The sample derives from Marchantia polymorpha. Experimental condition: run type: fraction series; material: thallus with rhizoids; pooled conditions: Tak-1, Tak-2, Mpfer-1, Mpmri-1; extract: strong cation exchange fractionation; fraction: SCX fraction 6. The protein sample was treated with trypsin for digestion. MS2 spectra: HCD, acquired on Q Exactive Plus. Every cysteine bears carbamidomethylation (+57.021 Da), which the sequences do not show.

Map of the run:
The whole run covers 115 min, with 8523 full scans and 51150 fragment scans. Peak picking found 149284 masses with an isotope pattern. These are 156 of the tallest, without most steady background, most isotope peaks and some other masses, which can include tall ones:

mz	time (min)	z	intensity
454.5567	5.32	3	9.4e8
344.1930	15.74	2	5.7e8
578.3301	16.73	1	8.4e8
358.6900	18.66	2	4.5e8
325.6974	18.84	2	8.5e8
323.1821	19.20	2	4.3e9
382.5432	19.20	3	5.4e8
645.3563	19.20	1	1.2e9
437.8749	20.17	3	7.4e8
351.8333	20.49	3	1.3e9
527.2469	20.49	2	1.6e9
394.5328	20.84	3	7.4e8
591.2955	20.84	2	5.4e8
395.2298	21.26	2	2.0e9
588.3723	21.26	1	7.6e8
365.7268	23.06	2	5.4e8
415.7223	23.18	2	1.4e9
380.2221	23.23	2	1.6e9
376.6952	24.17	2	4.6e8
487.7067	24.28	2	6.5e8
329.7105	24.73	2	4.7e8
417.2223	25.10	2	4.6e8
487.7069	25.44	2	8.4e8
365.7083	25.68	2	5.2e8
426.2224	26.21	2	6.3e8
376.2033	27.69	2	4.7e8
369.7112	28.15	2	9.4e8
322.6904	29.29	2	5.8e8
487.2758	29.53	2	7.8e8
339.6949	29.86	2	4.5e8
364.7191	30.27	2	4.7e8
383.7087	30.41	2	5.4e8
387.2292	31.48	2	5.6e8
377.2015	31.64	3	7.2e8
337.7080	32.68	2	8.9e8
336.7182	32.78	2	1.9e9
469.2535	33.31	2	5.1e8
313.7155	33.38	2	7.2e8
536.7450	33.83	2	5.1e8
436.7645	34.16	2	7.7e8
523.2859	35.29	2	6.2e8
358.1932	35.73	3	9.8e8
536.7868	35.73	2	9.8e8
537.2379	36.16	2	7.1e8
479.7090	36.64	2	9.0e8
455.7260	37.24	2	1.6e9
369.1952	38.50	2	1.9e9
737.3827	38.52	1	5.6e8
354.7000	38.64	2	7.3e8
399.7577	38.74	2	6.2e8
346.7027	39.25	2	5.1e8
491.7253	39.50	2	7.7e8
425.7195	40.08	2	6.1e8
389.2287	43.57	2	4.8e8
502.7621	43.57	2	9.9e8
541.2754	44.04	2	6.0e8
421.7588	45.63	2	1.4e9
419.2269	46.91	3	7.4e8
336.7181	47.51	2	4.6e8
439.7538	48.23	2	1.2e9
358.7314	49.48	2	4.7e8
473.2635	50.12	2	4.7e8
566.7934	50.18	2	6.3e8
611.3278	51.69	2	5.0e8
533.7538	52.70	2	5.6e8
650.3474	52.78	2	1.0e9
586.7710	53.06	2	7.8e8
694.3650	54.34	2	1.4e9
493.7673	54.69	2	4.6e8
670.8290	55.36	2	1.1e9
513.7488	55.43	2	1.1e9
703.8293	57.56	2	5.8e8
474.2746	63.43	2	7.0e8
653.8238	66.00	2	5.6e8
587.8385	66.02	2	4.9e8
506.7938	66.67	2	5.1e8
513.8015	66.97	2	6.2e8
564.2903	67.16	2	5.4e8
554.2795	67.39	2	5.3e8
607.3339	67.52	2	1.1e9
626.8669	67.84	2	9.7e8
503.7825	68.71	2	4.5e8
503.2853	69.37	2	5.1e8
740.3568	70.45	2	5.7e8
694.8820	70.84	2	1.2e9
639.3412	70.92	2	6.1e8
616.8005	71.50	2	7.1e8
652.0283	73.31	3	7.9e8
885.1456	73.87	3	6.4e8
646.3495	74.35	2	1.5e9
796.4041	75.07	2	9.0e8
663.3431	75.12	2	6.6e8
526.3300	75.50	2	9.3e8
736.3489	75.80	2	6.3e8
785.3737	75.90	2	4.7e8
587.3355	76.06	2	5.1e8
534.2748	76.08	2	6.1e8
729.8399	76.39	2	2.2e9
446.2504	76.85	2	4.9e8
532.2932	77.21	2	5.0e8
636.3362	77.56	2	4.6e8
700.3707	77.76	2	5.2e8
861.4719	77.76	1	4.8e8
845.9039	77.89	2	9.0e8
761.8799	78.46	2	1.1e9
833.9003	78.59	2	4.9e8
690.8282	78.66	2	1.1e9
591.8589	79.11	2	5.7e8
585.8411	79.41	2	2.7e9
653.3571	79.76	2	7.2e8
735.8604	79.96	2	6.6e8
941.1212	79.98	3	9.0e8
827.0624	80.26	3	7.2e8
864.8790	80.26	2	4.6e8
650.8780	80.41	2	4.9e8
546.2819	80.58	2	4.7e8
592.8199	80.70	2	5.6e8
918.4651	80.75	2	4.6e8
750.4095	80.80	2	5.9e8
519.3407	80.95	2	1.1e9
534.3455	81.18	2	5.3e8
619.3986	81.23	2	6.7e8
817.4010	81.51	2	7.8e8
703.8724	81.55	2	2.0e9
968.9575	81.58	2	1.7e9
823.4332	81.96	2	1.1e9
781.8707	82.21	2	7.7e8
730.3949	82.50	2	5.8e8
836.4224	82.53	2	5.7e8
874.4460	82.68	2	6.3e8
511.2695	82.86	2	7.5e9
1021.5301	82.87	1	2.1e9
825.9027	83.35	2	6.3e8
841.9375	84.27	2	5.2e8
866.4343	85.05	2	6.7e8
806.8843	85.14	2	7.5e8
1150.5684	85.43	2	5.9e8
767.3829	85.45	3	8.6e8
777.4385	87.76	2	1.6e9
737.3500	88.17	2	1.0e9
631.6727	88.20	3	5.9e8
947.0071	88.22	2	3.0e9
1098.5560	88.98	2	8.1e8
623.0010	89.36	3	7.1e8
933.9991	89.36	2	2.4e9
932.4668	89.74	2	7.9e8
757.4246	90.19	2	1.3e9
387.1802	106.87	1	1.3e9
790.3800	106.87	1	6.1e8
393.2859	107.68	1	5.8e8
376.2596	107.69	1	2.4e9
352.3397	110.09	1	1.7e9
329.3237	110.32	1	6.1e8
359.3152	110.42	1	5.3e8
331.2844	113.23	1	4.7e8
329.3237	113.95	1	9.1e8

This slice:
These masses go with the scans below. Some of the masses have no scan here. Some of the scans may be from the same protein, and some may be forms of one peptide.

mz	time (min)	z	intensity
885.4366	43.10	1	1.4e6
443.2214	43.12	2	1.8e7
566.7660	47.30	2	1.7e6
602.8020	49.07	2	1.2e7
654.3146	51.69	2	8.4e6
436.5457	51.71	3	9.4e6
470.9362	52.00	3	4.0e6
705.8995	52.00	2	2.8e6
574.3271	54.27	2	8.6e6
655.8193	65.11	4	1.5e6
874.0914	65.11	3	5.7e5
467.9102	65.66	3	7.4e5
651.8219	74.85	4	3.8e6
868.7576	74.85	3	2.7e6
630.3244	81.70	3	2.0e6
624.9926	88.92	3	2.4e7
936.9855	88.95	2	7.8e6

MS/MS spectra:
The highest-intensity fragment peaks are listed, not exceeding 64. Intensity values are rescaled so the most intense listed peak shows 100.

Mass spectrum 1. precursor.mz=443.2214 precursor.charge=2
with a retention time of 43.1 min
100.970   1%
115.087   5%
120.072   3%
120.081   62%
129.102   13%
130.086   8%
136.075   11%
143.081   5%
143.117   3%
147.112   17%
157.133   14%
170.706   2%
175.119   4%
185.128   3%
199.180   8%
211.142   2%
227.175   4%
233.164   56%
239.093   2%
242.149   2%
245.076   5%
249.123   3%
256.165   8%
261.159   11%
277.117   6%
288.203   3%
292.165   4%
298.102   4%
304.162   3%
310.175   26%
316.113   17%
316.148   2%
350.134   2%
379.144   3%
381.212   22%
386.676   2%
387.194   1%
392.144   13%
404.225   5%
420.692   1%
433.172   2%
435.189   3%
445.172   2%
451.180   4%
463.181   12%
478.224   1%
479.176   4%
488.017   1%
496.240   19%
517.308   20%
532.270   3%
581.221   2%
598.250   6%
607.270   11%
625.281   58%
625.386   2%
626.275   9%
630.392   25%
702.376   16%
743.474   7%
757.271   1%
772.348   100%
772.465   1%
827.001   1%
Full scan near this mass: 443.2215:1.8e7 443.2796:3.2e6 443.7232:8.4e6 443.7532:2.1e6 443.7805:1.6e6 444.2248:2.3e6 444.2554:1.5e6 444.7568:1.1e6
Fragment assignments: 147.112 = y1+, 310.175 = y2+, 381.212 = y3+, 496.240 = y4+, 625.281 = y5+, 772.348 = y6+, 386.676 = y6++, 261.159 = b2+, 129.102 = y1-H2O+, 130.086 = y1-NH3+, 292.165 = y2-H2O+, 478.224 = y4-H2O+, 607.270 = y5-H2O+, 233.164 = a2+, 245.076 = int ED, 249.123 = int FE-CO, 277.117 = int FE, 298.102 = int EDA-H2O, 316.113 = int EDA, 350.134 = int DAY, 392.144 = int FED, 463.181 = int FEDA, 479.176 = int EDAY, 120.081 = imm. F, 136.075 = imm. Y
Top candidate: IFEDAYK
Reliability: high
Protein: Vesicle-fusing ATPase (Mp_6g00330, A0AAF6BM07)

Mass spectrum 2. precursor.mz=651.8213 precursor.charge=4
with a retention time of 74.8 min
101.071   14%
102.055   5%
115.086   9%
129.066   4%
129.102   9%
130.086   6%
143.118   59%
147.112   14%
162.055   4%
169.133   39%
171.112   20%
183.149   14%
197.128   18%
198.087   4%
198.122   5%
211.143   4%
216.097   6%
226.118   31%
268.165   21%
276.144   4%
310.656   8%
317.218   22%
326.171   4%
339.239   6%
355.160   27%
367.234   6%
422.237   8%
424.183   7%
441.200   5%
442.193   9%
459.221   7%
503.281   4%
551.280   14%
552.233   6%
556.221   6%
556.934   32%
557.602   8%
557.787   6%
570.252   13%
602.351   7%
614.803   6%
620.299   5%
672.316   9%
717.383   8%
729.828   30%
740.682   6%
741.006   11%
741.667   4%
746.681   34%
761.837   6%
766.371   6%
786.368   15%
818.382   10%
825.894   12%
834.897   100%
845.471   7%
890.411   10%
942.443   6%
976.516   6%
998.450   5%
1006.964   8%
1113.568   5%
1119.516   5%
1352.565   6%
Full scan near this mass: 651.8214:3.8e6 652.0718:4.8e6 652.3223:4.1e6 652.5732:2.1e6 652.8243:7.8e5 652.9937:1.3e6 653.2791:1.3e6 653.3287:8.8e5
Fragment assignments: 147.112 = y1+, 317.218 = y3+, 503.281 = y5+, 602.351 = y6+, 717.383 = y7+, 845.471 = y8+, 976.516 = y9+, 1113.568 = y10+, 614.803 = y11++, 672.316 = y12++, 729.828 = y13++, 786.368 = y14++, 834.897 = y15++, 556.934 = y15+++, 942.443 = y17++, 1006.964 = y18++, 1119.516 = y20++, 746.681 = y20+++, 171.112 = b2+, 268.165 = b3+, 367.234 = b4+, 129.102 = y1-H2O+, 130.086 = y1-NH3+, 825.894 = y15-H2O++, 890.411 = y16-NH3++, 998.450 = y18-NH3++, 143.118 = a2+, 339.239 = a4+, 169.133 = int PV-CO, 183.149 = int LP-CO, 197.128 = int PV, 198.087 = int SQ-H2O, 198.122 = int PQ-CO, 211.143 = int LP, 216.097 = int SQ, 226.118 = int PQ, 326.171 = int PID, 355.160 = int PQE, 422.237 = int PVPQ, 441.200 = int PIDD, 442.193 = int PQES, 551.280 = int PVPQE, 556.221 = int PIDDD, 570.252 = int PQESQ, 101.071 = imm. Q, 102.055 = imm. E
Top candidate: GLPVPQESQPIDDDHMKDVADGIK
Reliability: high
Protein: CAP-Gly domain-containing protein (AXG93_4907s1000, A0A176WIE8)

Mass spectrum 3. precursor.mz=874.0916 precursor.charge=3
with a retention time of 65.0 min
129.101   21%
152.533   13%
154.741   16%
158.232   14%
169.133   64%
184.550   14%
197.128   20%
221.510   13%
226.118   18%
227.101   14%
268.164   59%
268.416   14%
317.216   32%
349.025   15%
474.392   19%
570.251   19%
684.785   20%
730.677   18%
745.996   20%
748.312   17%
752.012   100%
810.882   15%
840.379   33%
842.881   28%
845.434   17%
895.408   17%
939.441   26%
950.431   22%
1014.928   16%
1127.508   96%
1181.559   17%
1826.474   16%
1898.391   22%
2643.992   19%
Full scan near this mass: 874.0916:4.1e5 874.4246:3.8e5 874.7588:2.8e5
Compared with scan 2, this peptide measures about 16.00 Da heavier. The peaks in common include scan 2's b3+ and y3+. Moved by the same mass, divided by the ion's charge: scan 2's y15++ to 842.881, y17++ to 950.431, y20++ to 1127.508.
Fragment assignments: 317.216 = y3+, 842.881 = y15++, 950.431 = y17++, 1127.508 = y20++, 268.164 = b3+, 129.101 = y1-H2O+, 570.251 = int PQESQ
Top candidate: GLPVPQESQPIDDDHM(+15.99)KDVADGIK
Reliability: low
Protein: CAP-Gly domain-containing protein (AXG93_4907s1000, A0A176WIE8), if the peptide is right

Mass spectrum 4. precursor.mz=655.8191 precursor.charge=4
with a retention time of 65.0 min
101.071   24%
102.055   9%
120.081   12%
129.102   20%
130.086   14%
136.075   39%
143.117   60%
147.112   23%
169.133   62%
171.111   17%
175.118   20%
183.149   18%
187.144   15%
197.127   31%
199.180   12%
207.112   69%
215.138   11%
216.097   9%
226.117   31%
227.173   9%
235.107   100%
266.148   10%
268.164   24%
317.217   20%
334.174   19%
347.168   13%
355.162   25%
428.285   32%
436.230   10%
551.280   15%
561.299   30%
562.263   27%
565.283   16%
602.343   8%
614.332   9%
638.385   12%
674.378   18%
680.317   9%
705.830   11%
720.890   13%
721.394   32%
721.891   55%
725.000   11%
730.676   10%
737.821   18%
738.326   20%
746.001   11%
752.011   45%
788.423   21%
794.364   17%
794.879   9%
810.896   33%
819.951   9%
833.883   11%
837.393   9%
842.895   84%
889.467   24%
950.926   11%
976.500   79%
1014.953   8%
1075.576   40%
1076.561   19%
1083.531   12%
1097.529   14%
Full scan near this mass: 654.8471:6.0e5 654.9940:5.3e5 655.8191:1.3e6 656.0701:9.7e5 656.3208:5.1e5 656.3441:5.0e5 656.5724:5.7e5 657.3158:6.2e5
Compared with scan 2, the neutral mass is about 15.99 Da heavier. Recurring here: scan 2's b2+, b3+, y1+, y3+ and y6+. Shifted by that mass, divided by the ion's charge: that scan's y12++ to 680.317, y13++ to 737.821, y14++ to 794.364, y15++ to 842.895, y15+++ to 562.263.
Fragment assignments: 147.112 = y1+, 317.217 = y3+, 602.343 = y6+, 565.283 = y10++, 680.317 = y12++, 737.821 = y13++, 794.364 = y14++, 842.895 = y15++, 562.263 = y15+++, 1014.953 = y18++, 752.011 = y20+++, 171.111 = b2+, 268.164 = b3+, 129.102 = y1-H2O+, 130.086 = y1-NH3+, 810.896 = y15-CH4SO++, 833.883 = y15-H2O++, 143.117 = a2+, 355.162 = int PQE, 551.280 = int PVPQE, 101.071 = imm. Q, 102.055 = imm. E, 738.326 = y13++ isotope
Top candidate: GLPVPQESQPIDDDHM(+15.99)KDVADGIK
Reliability: high
Protein: CAP-Gly domain-containing protein (AXG93_4907s1000, A0A176WIE8)

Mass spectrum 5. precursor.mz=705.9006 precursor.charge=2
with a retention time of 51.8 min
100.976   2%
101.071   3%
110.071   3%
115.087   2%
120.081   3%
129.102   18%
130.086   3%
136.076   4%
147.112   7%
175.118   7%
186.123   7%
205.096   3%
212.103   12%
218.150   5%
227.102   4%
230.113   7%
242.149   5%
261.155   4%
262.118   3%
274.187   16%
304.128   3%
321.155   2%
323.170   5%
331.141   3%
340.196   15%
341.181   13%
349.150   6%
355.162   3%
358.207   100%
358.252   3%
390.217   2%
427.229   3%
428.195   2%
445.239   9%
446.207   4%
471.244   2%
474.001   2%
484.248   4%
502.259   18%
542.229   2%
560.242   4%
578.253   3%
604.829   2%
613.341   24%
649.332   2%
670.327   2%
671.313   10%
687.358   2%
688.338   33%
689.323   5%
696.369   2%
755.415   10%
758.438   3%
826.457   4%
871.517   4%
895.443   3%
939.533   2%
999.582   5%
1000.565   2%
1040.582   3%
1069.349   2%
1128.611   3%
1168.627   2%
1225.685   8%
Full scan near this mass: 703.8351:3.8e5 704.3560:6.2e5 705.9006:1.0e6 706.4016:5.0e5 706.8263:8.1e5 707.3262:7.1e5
Fragment assignments: 147.112 = y1+, 218.150 = y2+, 758.438 = y7+, 871.517 = y8+, 999.582 = y9+, 1225.685 = y11+, 613.341 = y11++, 186.123 = b2+, 484.248 = b9++, 129.102 = y1-H2O+, 130.086 = y1-NH3+, 604.829 = y11-NH3++, 101.071 = imm. Q
Top candidate: GKPEQLDAQILAK
Reliability: high
Protein: Vesicle-fusing ATPase (Mp_6g00330, A0AAF6BM07)

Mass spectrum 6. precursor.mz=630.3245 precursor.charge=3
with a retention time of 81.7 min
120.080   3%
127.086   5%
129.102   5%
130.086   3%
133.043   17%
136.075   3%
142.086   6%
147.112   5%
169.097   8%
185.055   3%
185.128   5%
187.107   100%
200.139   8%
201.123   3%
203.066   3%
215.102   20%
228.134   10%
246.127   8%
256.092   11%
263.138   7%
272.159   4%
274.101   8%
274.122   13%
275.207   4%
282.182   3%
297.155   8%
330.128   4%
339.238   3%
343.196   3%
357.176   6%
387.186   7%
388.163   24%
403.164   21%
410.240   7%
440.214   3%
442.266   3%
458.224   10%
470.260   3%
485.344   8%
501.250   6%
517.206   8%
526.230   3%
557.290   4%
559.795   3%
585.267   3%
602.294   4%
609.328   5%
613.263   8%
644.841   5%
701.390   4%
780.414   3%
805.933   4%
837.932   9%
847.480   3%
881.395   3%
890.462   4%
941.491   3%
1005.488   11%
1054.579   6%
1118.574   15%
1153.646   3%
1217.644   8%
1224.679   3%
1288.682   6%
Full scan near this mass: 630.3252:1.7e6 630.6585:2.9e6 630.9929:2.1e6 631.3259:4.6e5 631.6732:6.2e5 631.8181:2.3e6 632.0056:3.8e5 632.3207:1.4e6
Fragment assignments: 147.112 = y1+, 275.207 = y2+, 485.344 = y4+, 890.462 = y7+, 1005.488 = y8+, 1118.574 = y9+, 559.795 = y9++, 1217.644 = y10+, 609.328 = y10++, 1288.682 = y11+, 644.841 = y11++, 701.390 = y12++, 780.414 = y14++, 837.932 = y15++, 215.102 = b2+, 330.128 = b3+, 129.102 = y1-H2O+, 130.086 = y1-NH3+, 941.491 = y8-CH4SO+, 1054.579 = y9-CH4SO+, 1153.646 = y10-CH4SO+, 1224.679 = y11-CH4SO+, 805.933 = y15-CH4SO++, 187.107 = a2+, 185.055 = int DS-H2O, 185.128 = int AL, 203.066 = int DS, 256.092 = int DSA-H2O, 272.159 = int SAL, 274.101 = int DSA, 339.238 = int PIK, 343.196 = int SALA, 387.186 = int DSAL
Top candidate: DVDSALAVLDEEM(+15.99)PIKK
Reliability: high
Protein: Vesicle-fusing ATPase (Mp_6g00330, A0AAF6BM07)

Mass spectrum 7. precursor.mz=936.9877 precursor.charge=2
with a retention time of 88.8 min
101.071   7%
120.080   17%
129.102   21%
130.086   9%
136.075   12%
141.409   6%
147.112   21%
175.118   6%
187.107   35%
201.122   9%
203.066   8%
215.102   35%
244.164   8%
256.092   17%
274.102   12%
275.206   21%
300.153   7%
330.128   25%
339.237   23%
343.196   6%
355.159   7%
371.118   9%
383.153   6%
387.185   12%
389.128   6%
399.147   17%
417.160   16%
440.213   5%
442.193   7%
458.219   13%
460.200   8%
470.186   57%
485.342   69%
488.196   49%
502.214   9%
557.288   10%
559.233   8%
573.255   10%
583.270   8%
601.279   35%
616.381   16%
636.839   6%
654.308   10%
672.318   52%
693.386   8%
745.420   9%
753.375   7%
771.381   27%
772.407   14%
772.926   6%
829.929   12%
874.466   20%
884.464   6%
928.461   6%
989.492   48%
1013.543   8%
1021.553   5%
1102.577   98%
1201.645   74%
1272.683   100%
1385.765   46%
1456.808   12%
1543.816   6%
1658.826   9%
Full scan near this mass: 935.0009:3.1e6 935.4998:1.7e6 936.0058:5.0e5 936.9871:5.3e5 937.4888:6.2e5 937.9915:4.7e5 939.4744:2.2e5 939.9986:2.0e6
Against scan 6, the neutral mass is about 15.99 Da lighter. Shared peaks include that scan's b2+, b3+, y1+, y2+ and y4+. Shifted by that mass: scan 6's y7+ to 874.466, y8+ to 989.492, y9+ to 1102.577, y10+ to 1201.645, y11+ to 1272.683.
Fragment assignments: 147.112 = y1+, 275.206 = y2+, 485.342 = y4+, 616.381 = y5+, 745.420 = y6+, 874.466 = y7+, 989.492 = y8+, 1102.577 = y9+, 1201.645 = y10+, 1272.683 = y11+, 636.839 = y11++, 1385.765 = y12+, 693.386 = y12++, 1456.808 = y13+, 829.929 = y15++, 215.102 = b2+, 330.128 = b3+, 417.160 = b4+, 488.196 = b5+, 601.279 = b6+, 672.318 = b7+, 771.381 = b8+, 884.464 = b9+, 129.102 = y1-H2O+, 130.086 = y1-NH3+, 399.147 = b4-H2O+, 470.186 = b5-H2O+, 583.270 = b6-H2O+, 654.308 = b7-H2O+, 753.375 = b8-H2O+, 187.107 = a2+, 460.200 = a5+, 928.461 = prec-NH3++, 203.066 = int DS, 256.092 = int DSA-H2O, 274.102 = int DSA, 339.237 = int PIK, 343.196 = int SALA, 387.185 = int DSAL
Top candidate: DVDSALAVLDEEMPIKK
Reliability: high
Protein: Vesicle-fusing ATPase (Mp_6g00330, A0AAF6BM07)

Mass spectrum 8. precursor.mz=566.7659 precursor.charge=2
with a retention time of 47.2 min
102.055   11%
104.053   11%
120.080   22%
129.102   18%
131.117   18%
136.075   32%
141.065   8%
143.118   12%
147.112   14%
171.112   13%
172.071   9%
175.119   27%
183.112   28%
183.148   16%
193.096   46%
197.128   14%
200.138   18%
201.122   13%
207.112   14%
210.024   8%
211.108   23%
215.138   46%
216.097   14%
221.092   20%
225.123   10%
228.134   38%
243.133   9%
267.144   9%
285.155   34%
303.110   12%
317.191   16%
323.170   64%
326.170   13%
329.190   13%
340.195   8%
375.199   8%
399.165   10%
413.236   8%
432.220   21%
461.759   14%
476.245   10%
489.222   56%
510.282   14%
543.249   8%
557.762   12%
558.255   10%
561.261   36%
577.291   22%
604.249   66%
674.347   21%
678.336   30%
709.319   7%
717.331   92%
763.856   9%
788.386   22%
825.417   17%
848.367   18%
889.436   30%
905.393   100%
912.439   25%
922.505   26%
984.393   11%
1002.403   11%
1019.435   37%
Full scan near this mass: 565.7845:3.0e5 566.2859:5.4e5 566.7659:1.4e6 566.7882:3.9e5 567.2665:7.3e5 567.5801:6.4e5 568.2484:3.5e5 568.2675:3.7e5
Fragment assignments: 175.119 = y1+, 329.190 = y3+, 489.222 = y4+, 604.249 = y5+, 717.331 = y6+, 848.367 = y7+, 905.393 = y8+, 1019.435 = y9+, 228.134 = b2+, 285.155 = b3+, 1002.403 = y9-NH3+, 211.108 = b2-NH3+, 267.144 = b3-H2O+, 399.165 = b4-NH3+, 200.138 = a2+, 557.762 = prec-H2O++, 558.255 = prec-NH3++, 172.071 = int NG, 303.110 = int NGM, 104.053 = imm. M
Top candidate: LNGMLDCGPR
Reliability: high
Protein: Vesicle-fusing ATPase (Mp_6g00330, A0AAF6BM07)

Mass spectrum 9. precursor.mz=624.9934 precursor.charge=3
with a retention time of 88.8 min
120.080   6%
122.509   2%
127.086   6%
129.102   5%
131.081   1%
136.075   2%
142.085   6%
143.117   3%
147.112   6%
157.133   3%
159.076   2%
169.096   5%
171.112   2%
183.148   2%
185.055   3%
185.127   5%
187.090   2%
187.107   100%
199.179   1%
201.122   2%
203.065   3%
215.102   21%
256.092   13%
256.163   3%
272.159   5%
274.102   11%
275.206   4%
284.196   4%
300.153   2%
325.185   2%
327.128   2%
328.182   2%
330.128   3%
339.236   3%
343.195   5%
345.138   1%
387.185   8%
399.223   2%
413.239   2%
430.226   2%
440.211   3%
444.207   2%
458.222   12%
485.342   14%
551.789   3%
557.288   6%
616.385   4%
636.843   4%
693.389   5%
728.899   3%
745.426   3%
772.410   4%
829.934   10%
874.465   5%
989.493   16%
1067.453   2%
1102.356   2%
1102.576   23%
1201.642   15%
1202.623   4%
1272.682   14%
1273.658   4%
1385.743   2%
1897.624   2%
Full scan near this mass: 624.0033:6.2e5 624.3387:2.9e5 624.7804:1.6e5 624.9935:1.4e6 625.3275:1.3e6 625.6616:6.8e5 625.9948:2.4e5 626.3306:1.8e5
Same neutral mass as scan 7, at another charge and at about the same time. The peaks in common include that scan's y7+, y8+, y9+, y10+, y11+, y11++, y12++ and y15++.
Fragment assignments: 147.112 = y1+, 275.206 = y2+, 485.342 = y4+, 616.385 = y5+, 745.426 = y6+, 874.465 = y7+, 989.493 = y8+, 1102.576 = y9+, 551.789 = y9++, 1201.642 = y10+, 1272.682 = y11+, 636.843 = y11++, 693.389 = y12++, 728.899 = y13++, 829.934 = y15++, 215.102 = b2+, 330.128 = b3+, 129.102 = y1-H2O+, 187.107 = a2+, 131.081 = int SA-CO, 143.117 = int AV-CO, 157.133 = int AL-CO, 159.076 = int SA, 171.112 = int AV, 185.055 = int DS-H2O, 185.127 = int AL, 203.065 = int DS, 256.092 = int DSA-H2O, 256.163 = int ALA, 272.159 = int SAL, 274.102 = int DSA, 284.196 = int LAV, 328.182 = int VLD, 339.236 = int PIK, 343.195 = int SALA, 387.185 = int DSAL, 399.223 = int AVLD
Top candidate: DVDSALAVLDEEMPIKK
Reliability: high
Protein: Vesicle-fusing ATPase (Mp_6g00330, A0AAF6BM07)

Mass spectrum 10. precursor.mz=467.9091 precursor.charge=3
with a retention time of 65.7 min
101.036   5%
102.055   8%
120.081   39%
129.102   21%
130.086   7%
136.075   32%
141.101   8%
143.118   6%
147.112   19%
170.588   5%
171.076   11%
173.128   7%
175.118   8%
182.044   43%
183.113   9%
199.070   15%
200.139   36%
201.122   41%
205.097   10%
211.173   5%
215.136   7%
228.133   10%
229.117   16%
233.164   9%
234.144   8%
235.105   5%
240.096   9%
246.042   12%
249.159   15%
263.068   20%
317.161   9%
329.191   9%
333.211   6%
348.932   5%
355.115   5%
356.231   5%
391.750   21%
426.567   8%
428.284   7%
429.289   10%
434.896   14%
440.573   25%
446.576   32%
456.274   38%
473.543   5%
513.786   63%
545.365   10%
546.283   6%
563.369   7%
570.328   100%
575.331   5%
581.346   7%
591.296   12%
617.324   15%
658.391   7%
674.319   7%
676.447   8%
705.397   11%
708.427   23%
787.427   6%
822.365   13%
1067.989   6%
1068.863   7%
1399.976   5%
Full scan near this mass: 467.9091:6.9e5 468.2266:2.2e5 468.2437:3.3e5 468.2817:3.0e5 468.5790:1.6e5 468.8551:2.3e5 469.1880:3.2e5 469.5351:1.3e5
Fragment assignments: 175.118 = y1+, 329.191 = y3+, 356.231 = y6++, 391.750 = y7++, 456.274 = y8++, 513.786 = y9++, 570.328 = y10++, 263.068 = b2+, 581.346 = y5-NH3+, 199.070 = b2-CH4SO+, 446.576 = prec-CH4SO+++, 102.055 = imm. E
Top candidate: DM(+15.99)LDEALLRPGR
Reliability: high
Protein: Vesicle-fusing ATPase (Mp_6g00330, A0AAF6BM07)

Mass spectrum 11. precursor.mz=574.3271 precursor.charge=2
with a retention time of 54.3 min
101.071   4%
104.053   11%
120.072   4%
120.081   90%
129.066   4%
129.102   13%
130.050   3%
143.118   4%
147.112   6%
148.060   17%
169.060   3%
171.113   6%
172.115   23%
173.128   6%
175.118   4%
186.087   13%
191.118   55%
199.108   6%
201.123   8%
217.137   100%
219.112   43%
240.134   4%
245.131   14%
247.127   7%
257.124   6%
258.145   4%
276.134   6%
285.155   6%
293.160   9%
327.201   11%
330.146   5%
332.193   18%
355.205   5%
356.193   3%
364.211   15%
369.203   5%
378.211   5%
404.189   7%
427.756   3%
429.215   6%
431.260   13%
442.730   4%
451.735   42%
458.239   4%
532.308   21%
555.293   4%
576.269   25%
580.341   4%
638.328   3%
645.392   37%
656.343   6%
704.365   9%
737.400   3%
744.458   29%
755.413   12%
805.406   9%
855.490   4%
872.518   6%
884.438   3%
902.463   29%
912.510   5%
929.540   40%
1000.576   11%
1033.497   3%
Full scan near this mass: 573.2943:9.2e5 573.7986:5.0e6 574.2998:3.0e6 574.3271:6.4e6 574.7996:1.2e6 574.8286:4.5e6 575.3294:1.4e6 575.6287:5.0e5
Fragment assignments: 147.112 = y1+, 332.193 = y3+, 431.260 = y4+, 532.308 = y5+, 645.392 = y6+, 744.458 = y7+, 872.518 = y8+, 929.540 = y9+, 1000.576 = y10+, 219.112 = b2+, 276.134 = b3+, 404.189 = b4+, 129.102 = y1-H2O+, 258.145 = y2-NH3+, 855.490 = y8-NH3+, 427.756 = y8-H2O++, 912.510 = y9-NH3+, 191.118 = a2+, 129.066 = int AG, 173.128 = int TV-CO, 186.087 = int GQ, 201.123 = int TV, 257.124 = int AGQ, 285.155 = int GQV, 356.193 = int AGQV, 101.071 = imm. Q, 120.081 = imm. F
Top candidate: FAGQVLTVGQK
Reliability: high
Protein: Vesicle-fusing ATPase (Mp_6g00330, A0AAF6BM07)

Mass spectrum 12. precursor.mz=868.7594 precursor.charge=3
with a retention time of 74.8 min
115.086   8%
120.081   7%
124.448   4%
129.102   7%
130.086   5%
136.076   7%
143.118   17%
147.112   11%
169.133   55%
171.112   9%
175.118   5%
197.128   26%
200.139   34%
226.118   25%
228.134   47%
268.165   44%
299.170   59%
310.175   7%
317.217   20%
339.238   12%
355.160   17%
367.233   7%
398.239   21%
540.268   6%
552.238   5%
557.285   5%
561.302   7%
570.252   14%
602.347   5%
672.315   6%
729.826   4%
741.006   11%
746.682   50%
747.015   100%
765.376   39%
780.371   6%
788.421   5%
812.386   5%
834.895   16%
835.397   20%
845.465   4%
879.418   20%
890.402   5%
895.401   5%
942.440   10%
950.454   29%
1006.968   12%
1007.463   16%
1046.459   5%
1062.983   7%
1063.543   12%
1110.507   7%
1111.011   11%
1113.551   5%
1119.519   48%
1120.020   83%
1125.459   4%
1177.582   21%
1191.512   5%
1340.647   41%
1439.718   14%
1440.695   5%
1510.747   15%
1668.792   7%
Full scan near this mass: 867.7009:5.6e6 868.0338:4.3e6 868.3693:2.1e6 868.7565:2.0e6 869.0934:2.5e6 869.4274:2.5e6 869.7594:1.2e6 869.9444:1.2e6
The same neutral mass as scan 2, in a different charge state and at about the same time. Recurring here: scan 2's y6+, y8+, y12++, y13++, y15++, y17++, y18++ and y20++.
Fragment assignments: 147.112 = y1+, 317.217 = y3+, 602.347 = y6+, 845.465 = y8+, 557.285 = y10++, 672.315 = y12++, 729.826 = y13++, 1668.792 = y15+, 834.895 = y15++, 942.440 = y17++, 1006.968 = y18++, 1119.519 = y20++, 171.112 = b2+, 268.165 = b3+, 367.233 = b4+, 129.102 = y1-H2O+, 130.086 = y1-NH3+, 1110.507 = y20-H2O++, 1111.011 = y20-NH3++, 143.118 = a2+, 339.238 = a4+, 355.160 = int PQE, 570.252 = int PQESQ, 835.397 = y15++ isotope, 1007.463 = y18++ isotope, 1120.020 = y20++ isotope
Top candidate: GLPVPQESQPIDDDHMKDVADGIK
Reliability: high
Protein: CAP-Gly domain-containing protein (AXG93_4907s1000, A0A176WIE8)
Looks chimeric with: NIAVYNLANPQTEYK, charge 2, m/z 869.45; its peaks: 228.134 = b2+, 299.170 = b3+, 310.175 = y2+, 398.239 = b4+, 540.268 = y4+, 561.302 = b5+, 765.376 = y6+, 879.418 = y7+, 950.454 = y8+, 1063.543 = y9+, 1177.582 = y10+, 1340.647 = y11+, 1439.718 = y12+, 1510.747 = y13+

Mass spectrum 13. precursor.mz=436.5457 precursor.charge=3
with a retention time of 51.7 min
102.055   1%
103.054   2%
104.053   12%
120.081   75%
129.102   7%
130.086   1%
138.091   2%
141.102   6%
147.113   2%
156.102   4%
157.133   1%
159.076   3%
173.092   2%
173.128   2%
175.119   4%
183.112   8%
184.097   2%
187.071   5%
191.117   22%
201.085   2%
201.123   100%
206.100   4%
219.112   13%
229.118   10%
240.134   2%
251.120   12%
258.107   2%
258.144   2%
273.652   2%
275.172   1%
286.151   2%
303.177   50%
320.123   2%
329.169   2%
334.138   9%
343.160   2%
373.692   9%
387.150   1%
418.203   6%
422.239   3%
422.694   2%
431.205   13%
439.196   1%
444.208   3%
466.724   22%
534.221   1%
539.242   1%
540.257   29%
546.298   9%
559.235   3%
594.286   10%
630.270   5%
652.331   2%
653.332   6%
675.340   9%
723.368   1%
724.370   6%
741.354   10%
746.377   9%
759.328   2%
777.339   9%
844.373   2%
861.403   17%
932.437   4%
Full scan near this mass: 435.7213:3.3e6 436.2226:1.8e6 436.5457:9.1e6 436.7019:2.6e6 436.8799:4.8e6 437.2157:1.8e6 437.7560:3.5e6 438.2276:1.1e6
Fragment assignments: 175.119 = y1+, 303.177 = y2+, 418.203 = y3+, 546.298 = y4+, 273.652 = y4++, 675.340 = y5+, 746.377 = y6+, 373.692 = y6++, 861.403 = y7+, 431.205 = y7++, 932.437 = y8+, 466.724 = y8++, 540.257 = y9++, 229.118 = b2+, 286.151 = y2-NH3+, 329.169 = y5-H2O++, 844.373 = y7-NH3+, 422.694 = y7-NH3++, 201.123 = a2+, 159.076 = int AD-CO, 173.092 = int AE-CO, 187.071 = int AD, 191.117 = int FA-CO, 201.085 = int AE, 219.112 = int FA, 240.134 = int EK-H2O, 258.107 = int ADA, 258.144 = int EK, 334.138 = int FAD, 387.150 = int ADAE, 444.208 = int DAEK, 102.055 = imm. E, 120.081 = imm. F
Top candidate: DLFADAEKDQR
Reliability: high
Protein: Vesicle-fusing ATPase (Mp_6g00330, A0AAF6BM07)

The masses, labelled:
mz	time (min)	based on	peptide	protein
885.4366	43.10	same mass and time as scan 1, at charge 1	IFEDAYK	Vesicle-fusing ATPase (A0AAF6BM07)
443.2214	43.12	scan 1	IFEDAYK	Vesicle-fusing ATPase (A0AAF6BM07)
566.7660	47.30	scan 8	LNGMLDCGPR	Vesicle-fusing ATPase (A0AAF6BM07)
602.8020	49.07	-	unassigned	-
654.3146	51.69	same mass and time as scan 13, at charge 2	DLFADAEKDQR	Vesicle-fusing ATPase (A0AAF6BM07)
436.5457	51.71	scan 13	DLFADAEKDQR	Vesicle-fusing ATPase (A0AAF6BM07)
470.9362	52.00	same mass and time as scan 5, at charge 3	GKPEQLDAQILAK	Vesicle-fusing ATPase (A0AAF6BM07)
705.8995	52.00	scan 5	GKPEQLDAQILAK	Vesicle-fusing ATPase (A0AAF6BM07)
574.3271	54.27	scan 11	FAGQVLTVGQK	Vesicle-fusing ATPase (A0AAF6BM07)
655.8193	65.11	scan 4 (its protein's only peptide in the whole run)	GLPVPQESQPIDDDHM(+15.99)KDVADGIK	CAP-Gly domain-containing protein (A0A176WIE8) (rests on one peptide)
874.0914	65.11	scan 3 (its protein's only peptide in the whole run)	GLPVPQESQPIDDDHM(+15.99)KDVADGIK (uncertain)	CAP-Gly domain-containing protein (A0A176WIE8), if the peptide is right (rests on one peptide)
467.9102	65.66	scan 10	DM(+15.99)LDEALLRPGR	Vesicle-fusing ATPase (A0AAF6BM07)
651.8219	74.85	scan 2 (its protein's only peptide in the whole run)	GLPVPQESQPIDDDHMKDVADGIK	CAP-Gly domain-containing protein (A0A176WIE8) (rests on one peptide)
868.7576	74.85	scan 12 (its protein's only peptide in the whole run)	GLPVPQESQPIDDDHMKDVADGIK	CAP-Gly domain-containing protein (A0A176WIE8) (rests on one peptide)
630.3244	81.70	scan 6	DVDSALAVLDEEM(+15.99)PIKK	Vesicle-fusing ATPase (A0AAF6BM07)
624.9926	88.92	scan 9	DVDSALAVLDEEMPIKK	Vesicle-fusing ATPase (A0AAF6BM07)
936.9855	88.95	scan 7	DVDSALAVLDEEMPIKK	Vesicle-fusing ATPase (A0AAF6BM07)

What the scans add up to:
- Scans 1, 5, 6, 7, 8, 9, 10, 11 and 13: 7 peptides of Vesicle-fusing ATPase (Mp_6g00330, A0AAF6BM07). These scans cover residues 144-156, 162-172, 331-341, 404-415, 528-537, 612-618 and 713-729 of its 770 residues.